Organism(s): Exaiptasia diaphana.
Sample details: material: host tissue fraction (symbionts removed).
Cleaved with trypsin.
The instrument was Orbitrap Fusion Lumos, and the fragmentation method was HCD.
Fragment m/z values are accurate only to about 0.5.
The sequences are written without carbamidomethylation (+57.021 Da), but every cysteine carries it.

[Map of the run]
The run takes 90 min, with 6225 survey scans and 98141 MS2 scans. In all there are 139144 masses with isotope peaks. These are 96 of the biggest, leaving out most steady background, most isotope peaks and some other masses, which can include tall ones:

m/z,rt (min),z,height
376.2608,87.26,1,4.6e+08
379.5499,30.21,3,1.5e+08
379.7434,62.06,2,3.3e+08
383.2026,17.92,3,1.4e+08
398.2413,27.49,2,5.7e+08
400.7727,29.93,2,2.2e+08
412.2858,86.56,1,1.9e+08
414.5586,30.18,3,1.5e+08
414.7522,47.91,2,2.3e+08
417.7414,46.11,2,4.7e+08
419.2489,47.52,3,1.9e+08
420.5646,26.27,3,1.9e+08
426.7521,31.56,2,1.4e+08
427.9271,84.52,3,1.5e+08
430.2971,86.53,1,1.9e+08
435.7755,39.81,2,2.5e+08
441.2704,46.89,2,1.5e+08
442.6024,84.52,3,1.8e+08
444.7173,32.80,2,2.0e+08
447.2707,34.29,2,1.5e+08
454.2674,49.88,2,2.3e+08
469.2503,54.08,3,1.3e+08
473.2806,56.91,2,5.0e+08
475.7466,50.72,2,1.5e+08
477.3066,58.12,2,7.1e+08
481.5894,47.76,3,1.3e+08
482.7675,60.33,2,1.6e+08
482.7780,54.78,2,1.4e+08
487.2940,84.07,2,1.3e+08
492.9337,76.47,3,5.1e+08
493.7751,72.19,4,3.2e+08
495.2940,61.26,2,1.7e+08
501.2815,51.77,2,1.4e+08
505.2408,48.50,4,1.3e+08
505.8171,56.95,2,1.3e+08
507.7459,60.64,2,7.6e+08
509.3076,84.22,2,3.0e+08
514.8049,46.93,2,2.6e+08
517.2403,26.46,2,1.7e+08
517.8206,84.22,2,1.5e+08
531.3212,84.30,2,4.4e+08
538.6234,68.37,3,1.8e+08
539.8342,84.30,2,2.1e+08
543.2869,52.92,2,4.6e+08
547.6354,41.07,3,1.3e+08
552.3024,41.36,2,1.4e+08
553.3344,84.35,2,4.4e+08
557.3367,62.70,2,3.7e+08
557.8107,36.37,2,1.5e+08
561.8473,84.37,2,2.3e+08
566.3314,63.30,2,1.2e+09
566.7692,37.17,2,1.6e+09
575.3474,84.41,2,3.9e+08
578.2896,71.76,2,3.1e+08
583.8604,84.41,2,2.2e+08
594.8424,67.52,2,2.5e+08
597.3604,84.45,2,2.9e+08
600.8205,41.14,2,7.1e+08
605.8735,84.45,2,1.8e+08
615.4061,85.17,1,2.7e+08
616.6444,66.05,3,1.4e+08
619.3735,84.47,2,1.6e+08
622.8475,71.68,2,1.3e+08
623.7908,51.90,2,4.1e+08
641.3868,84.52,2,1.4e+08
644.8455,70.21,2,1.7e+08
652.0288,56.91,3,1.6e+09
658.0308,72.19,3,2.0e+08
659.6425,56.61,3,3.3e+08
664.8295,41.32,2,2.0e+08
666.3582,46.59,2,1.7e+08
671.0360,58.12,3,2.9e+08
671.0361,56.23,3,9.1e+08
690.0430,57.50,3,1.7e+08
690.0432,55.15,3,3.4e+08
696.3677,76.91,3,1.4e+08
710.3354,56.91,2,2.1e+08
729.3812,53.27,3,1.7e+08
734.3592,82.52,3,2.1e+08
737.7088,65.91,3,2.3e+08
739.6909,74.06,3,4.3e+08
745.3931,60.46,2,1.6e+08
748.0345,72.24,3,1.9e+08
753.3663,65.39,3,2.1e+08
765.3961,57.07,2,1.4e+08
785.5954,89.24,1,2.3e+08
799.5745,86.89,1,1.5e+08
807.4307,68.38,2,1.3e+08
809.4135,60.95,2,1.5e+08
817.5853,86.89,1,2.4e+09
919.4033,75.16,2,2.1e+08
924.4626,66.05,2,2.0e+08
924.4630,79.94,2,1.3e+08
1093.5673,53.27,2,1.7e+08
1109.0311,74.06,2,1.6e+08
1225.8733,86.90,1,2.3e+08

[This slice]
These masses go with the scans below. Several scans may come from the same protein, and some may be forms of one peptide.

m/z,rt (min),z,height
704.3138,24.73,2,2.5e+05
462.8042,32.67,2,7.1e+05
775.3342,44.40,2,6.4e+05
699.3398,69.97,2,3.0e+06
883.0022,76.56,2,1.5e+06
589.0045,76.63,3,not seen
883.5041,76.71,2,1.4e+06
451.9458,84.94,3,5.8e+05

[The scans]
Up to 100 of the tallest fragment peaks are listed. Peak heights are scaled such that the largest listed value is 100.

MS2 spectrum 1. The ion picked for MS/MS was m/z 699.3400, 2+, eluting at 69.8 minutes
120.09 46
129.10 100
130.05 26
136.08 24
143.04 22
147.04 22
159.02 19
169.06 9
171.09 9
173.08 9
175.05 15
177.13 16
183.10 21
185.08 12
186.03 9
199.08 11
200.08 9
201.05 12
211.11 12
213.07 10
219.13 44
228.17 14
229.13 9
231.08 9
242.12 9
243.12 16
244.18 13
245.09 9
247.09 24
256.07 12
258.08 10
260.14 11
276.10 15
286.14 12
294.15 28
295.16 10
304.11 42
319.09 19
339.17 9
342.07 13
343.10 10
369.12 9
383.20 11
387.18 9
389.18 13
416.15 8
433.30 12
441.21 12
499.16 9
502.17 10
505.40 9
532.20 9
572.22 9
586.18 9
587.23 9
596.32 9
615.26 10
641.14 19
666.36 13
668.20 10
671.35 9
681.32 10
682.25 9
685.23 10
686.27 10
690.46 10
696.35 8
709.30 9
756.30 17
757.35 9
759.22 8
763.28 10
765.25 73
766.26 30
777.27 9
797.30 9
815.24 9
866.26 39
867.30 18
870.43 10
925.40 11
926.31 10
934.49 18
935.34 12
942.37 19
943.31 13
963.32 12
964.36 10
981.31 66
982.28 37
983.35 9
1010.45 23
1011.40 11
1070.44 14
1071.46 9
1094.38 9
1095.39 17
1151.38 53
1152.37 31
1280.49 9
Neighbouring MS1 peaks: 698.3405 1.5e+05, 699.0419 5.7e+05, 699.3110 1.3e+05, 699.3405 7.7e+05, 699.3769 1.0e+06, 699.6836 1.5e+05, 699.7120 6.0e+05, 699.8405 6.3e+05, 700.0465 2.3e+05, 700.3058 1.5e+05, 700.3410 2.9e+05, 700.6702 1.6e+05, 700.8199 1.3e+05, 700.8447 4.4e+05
Putative peptide: VFGIDTPSFDSGR
Certainty: high
Ion assignments: 765.25 is y7, 981.31 is y9, 1151.38 is y11, 120.09 is imm. F, 219.13 is a2, 304.11 is b3, 866.26 is y8, 982.28 is y9 13C, 1152.37 is y11 13C, 766.26 is y7 13C, 247.09 is b2, 319.09 is y3, 867.30 is y8 13C, 276.10 is a3, 175.05 is y1, 389.18 is a4, 963.32 is y9-H2O, 286.14 is b3-H2O, 383.20 is y7^2+, 615.26 is b6-H2O, 690.46 is prec-H2O^2+, 668.20 is y6, 1094.38 is y10, 532.20 is b5, 1280.49 is y12-H2O

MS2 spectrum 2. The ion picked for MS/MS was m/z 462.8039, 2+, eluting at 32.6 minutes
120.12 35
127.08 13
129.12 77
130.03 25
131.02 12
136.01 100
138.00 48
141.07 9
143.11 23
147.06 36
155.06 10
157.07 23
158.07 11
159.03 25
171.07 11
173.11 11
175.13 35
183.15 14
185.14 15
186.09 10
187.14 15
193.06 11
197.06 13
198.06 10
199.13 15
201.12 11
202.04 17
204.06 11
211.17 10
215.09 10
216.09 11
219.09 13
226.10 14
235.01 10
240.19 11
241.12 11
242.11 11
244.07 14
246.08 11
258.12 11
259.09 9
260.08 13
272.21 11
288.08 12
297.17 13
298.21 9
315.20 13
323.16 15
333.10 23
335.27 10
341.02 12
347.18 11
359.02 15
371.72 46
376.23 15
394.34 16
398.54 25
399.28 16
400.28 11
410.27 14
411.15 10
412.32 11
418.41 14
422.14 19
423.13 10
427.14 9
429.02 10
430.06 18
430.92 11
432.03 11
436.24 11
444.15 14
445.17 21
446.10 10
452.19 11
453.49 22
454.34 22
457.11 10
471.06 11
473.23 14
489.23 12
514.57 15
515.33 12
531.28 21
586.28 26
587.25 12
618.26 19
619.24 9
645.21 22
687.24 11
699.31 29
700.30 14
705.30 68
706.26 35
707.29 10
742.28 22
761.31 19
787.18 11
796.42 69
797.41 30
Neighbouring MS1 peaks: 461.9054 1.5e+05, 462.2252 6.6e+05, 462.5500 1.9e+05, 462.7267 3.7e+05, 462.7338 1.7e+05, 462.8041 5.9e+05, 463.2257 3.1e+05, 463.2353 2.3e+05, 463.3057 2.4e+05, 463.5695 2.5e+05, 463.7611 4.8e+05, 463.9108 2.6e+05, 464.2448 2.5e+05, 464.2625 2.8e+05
Putative peptide: KPIAINIR
Certainty: medium
Ion assignments: 796.42 is y7, 175.13 is y1, 797.41 is y7 13C, 699.31 is y6, 586.28 is y5, 700.30 is y6 13C, 410.27 is b4, 226.10 is b2, 288.08 is y2, 587.25 is y5 13C

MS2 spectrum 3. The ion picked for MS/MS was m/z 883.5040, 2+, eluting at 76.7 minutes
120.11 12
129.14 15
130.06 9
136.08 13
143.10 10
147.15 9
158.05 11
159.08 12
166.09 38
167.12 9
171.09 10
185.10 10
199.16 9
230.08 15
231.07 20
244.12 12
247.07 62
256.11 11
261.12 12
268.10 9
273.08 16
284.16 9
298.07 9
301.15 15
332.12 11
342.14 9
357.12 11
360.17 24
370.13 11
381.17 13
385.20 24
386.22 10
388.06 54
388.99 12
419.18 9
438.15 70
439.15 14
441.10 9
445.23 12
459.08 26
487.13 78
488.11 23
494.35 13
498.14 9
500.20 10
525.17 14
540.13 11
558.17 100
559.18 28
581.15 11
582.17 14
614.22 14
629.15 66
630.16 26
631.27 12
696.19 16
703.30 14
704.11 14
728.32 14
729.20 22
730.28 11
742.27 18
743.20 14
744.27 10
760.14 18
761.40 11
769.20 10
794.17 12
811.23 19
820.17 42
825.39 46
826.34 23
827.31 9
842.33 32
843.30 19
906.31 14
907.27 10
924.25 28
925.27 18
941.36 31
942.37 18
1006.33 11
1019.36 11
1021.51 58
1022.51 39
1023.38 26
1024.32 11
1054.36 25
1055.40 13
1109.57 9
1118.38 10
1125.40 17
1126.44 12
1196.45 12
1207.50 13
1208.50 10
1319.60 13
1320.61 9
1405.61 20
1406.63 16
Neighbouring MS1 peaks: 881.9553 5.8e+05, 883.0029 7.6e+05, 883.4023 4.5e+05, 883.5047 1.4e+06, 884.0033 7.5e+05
Putative peptide: VM(ox)LPTGEPVPAVLLANK via the M+1 peak
Certainty: high
Ion assignments: 558.17 is y5 or b5, 247.07 is b2, 1021.51 is y10, 825.39 is y8, 1022.51 is y10 13C, 360.17 is b3, 826.34 is y8 13C, 1405.61 is y14, 1406.63 is y14 13C, 703.30 is y14^2+, 728.32 is y7, 1207.50 is y12 or b12, 445.23 is y4, 261.12 is y2, 1019.36 is b10-H2O, 540.13 is b5-H2O, 332.12 is y3 or a3, 147.15 is y1, 342.14 is b3-H2O

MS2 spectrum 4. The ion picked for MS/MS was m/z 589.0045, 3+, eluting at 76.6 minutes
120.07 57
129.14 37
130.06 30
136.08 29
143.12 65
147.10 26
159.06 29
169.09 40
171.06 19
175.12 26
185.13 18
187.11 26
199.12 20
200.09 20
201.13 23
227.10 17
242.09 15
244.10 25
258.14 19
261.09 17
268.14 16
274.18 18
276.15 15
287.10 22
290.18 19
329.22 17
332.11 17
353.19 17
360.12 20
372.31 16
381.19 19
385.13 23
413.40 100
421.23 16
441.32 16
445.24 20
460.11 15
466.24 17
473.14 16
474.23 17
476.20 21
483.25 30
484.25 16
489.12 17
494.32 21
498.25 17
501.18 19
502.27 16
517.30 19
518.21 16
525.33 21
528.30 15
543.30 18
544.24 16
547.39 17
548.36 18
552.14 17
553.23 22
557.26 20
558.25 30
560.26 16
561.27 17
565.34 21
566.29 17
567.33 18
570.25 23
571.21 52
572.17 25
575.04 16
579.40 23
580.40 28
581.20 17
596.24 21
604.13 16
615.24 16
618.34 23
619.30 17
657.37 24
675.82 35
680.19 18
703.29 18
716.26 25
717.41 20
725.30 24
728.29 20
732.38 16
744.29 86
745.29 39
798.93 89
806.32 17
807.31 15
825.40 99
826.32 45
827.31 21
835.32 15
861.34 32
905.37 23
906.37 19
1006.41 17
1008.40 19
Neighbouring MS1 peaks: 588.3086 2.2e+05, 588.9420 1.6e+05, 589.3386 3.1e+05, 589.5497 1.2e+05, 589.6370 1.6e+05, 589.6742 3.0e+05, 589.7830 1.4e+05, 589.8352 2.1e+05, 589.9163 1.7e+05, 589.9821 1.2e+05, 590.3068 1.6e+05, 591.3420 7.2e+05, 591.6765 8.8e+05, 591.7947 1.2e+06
Putative peptide: VM(ox)LPTGEPVPAVLLANK
Certainty: high
Ion assignments: 413.40 is y8^2+, 825.40 is y8, 744.29 is b7, 826.32 is y8 13C, 745.29 is b7 13C, 129.14 is y1-H2O, 558.25 is y5 or b5, 147.10 is y1, 657.37 is y6, 445.24 is y4, 360.12 is b3, 728.29 is y7, 703.29 is y14^2+, 332.11 is y3, 261.09 is y2, 615.24 is b6, 421.23 is b8^2+

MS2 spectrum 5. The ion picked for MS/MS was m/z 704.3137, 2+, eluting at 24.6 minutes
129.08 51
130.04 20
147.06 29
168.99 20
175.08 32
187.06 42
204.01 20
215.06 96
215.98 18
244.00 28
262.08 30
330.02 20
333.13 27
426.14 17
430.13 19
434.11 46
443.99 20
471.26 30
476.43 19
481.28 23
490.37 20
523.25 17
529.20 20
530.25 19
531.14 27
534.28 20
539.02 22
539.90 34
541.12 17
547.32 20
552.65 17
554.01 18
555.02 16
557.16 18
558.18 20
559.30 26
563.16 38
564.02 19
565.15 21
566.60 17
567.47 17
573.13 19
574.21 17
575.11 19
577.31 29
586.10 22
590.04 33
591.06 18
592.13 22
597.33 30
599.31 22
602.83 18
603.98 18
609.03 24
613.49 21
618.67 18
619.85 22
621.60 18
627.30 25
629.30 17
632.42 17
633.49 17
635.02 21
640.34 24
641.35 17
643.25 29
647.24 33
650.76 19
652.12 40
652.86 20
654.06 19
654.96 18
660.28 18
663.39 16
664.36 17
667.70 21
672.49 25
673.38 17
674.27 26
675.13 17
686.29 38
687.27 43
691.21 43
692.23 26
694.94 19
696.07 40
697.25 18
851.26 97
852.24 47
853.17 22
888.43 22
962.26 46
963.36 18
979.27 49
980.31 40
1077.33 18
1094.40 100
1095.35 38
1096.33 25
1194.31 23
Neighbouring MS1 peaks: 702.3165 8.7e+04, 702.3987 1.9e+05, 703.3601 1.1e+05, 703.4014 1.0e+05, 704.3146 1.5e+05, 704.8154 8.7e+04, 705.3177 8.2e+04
Putative peptide: VDVDQCQETASR
Certainty: high
Ion assignments: 1094.40 is y9, 851.26 is y7, 215.06 is b2, 979.27 is y8, 852.24 is y7 13C, 434.11 is y4, 691.21 is y6, 187.06 is a2, 563.16 is y5, 1095.35 is y9 13C, 175.08 is y1, 262.08 is y2, 597.33 is y10^2+, 244.00 is y2-H2O, 333.13 is y3, 692.23 is y6 13C, 529.20 is a5, 564.02 is y5 13C, 557.16 is b5, 1077.33 is y9-NH3, 426.14 is y7^2+

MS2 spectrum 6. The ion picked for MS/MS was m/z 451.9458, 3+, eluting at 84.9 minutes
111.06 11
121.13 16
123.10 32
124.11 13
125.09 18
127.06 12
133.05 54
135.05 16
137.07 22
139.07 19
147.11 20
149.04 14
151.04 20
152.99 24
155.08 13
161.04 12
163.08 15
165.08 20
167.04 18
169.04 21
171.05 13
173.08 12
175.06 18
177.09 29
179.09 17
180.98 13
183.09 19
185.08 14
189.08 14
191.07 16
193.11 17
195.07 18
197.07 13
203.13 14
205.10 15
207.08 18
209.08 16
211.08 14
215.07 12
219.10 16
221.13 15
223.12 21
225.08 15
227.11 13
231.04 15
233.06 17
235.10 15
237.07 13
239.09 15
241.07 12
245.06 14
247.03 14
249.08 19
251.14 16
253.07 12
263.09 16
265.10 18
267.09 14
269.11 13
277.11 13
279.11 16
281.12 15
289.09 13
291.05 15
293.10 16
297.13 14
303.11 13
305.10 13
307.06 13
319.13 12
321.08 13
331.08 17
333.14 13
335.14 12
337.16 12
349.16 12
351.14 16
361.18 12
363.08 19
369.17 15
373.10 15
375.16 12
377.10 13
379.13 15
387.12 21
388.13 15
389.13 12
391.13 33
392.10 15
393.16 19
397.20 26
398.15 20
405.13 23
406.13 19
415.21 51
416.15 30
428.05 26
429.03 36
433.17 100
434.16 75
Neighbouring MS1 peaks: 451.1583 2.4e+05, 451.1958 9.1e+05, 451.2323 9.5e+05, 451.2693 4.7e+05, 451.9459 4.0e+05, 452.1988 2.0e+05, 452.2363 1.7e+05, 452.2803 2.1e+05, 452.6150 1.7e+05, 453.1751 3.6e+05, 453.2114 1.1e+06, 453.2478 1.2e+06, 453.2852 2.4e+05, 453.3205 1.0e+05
Putative peptide: none found

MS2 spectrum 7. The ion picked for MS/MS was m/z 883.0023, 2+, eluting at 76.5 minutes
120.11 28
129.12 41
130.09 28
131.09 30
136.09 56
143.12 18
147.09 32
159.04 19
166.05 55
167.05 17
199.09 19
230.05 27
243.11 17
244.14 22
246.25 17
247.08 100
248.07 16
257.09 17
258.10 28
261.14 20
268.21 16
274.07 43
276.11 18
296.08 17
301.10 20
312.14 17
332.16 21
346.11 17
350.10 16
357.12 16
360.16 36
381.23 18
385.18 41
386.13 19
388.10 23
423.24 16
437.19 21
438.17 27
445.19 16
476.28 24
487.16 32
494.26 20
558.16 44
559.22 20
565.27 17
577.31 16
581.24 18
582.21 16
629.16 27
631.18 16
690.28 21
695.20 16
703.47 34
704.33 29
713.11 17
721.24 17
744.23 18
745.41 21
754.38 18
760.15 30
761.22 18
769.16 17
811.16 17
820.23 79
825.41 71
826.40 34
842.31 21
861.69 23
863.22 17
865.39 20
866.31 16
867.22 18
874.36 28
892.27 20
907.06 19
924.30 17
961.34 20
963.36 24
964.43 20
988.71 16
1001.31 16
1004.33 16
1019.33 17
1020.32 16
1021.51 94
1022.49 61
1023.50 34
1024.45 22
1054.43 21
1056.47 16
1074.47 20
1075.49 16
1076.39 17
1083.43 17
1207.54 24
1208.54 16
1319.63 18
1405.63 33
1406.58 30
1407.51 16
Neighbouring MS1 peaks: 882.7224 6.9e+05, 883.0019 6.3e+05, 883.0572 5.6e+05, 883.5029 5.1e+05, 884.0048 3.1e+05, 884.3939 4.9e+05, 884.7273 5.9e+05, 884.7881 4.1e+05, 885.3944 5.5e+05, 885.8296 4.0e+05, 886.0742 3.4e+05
Same neutral mass as scan 4, at another charge and at about the same time. Recurring here: scan 4's b3, b7, y1, y2, y4, y8 and y14^2+.
Putative peptide: VM(ox)LPTGEPVPAVLLANK
Certainty: high
Ion assignments: 247.08 is b2, 1021.51 is y10, 825.41 is y8, 1022.49 is y10 13C, 558.16 is y5 or b5, 129.12 is y1-H2O, 360.16 is b3, 703.47 is y14^2+, 826.40 is y8 13C, 1405.63 is y14, 147.09 is y1, 1406.58 is y14 13C, 1207.54 is b12 or y12, 332.16 is y3 or a3, 261.14 is y2, 744.23 is b7, 924.30 is y9, 1019.33 is b10-H2O, 243.11 is y2-H2O, 445.19 is y4

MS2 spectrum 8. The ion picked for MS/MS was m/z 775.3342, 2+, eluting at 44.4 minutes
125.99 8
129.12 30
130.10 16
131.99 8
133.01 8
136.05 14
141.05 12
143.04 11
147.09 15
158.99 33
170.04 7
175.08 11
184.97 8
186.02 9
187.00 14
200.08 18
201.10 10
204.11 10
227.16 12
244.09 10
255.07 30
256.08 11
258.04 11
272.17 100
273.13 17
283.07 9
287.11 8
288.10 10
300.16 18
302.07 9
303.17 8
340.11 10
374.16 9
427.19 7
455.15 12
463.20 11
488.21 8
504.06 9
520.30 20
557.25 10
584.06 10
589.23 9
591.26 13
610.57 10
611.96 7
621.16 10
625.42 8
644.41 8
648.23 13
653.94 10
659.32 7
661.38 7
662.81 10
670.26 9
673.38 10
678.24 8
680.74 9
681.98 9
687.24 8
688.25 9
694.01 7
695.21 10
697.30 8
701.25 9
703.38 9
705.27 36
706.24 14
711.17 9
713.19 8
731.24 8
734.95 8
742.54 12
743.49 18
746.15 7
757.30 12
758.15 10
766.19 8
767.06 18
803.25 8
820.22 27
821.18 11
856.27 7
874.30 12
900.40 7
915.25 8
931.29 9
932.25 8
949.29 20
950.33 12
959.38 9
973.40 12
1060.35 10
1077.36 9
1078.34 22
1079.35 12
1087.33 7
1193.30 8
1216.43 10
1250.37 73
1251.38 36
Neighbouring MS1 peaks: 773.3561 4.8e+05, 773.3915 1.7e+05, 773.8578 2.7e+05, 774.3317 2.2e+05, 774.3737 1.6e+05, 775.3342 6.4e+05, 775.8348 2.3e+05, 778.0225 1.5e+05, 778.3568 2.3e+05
Putative peptide: WIGDEEDGGAGCGVK
Certainty: high
Ion assignments: 272.17 is a2, 1250.37 is y13, 705.27 is y8, 1251.38 is y13 13C, 129.12 is y1-H2O, 820.22 is y9, 1078.34 is y11, 520.30 is y5, 949.29 is y10, 300.16 is b2, 147.09 is y1, 706.24 is y8 13C, 648.23 is y7, 591.26 is y6, 950.33 is y10 13C, 874.30 is a8, 1079.35 is y11 13C, 463.20 is y4, 821.18 is y9 13C, 1060.35 is y11-H2O, 931.29 is y10-H2O or a9, 688.25 is y8-NH3, 959.38 is b9, 303.17 is y3, 1193.30 is y12, 803.25 is y9-NH3, 766.19 is prec-H2O^2+, 1087.33 is b11

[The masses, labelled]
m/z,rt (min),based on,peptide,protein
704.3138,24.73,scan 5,VDVDQCQETASR,Thioredoxin-like protein 1 (A0A913XDP0)
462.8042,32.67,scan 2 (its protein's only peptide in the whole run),KPIAINIR (uncertain),"Cold shock domain-containing protein E1 (A0A913X5J5), if the peptide is right (rests on one peptide)"
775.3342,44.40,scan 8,WIGDEEDGGAGCGVK,Thioredoxin-like protein 1 (A0A913XDP0)
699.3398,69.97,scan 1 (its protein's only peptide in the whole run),VFGIDTPSFDSGR,HTH LytTR-type domain-containing protein (A0A913XFJ1) (rests on one peptide)
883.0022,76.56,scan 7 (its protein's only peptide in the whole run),VM(ox)LPTGEPVPAVLLANK,Ras-related protein Rab (A0A913X8M4) (rests on one peptide)
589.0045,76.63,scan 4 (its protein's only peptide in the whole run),VM(ox)LPTGEPVPAVLLANK,Ras-related protein Rab (A0A913X8M4) (rests on one peptide)
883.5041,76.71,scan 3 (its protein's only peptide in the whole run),VM(ox)LPTGEPVPAVLLANK via the M+1 peak,Ras-related protein Rab (A0A913X8M4) (rests on one peptide)
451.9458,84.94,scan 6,unknown,-

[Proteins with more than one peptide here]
- Scans 5 and 8: 2 peptides of Thioredoxin-like protein 1 (A0A913XDP0). These scans cover residues 63-74 and 110-124 of its 292 residues.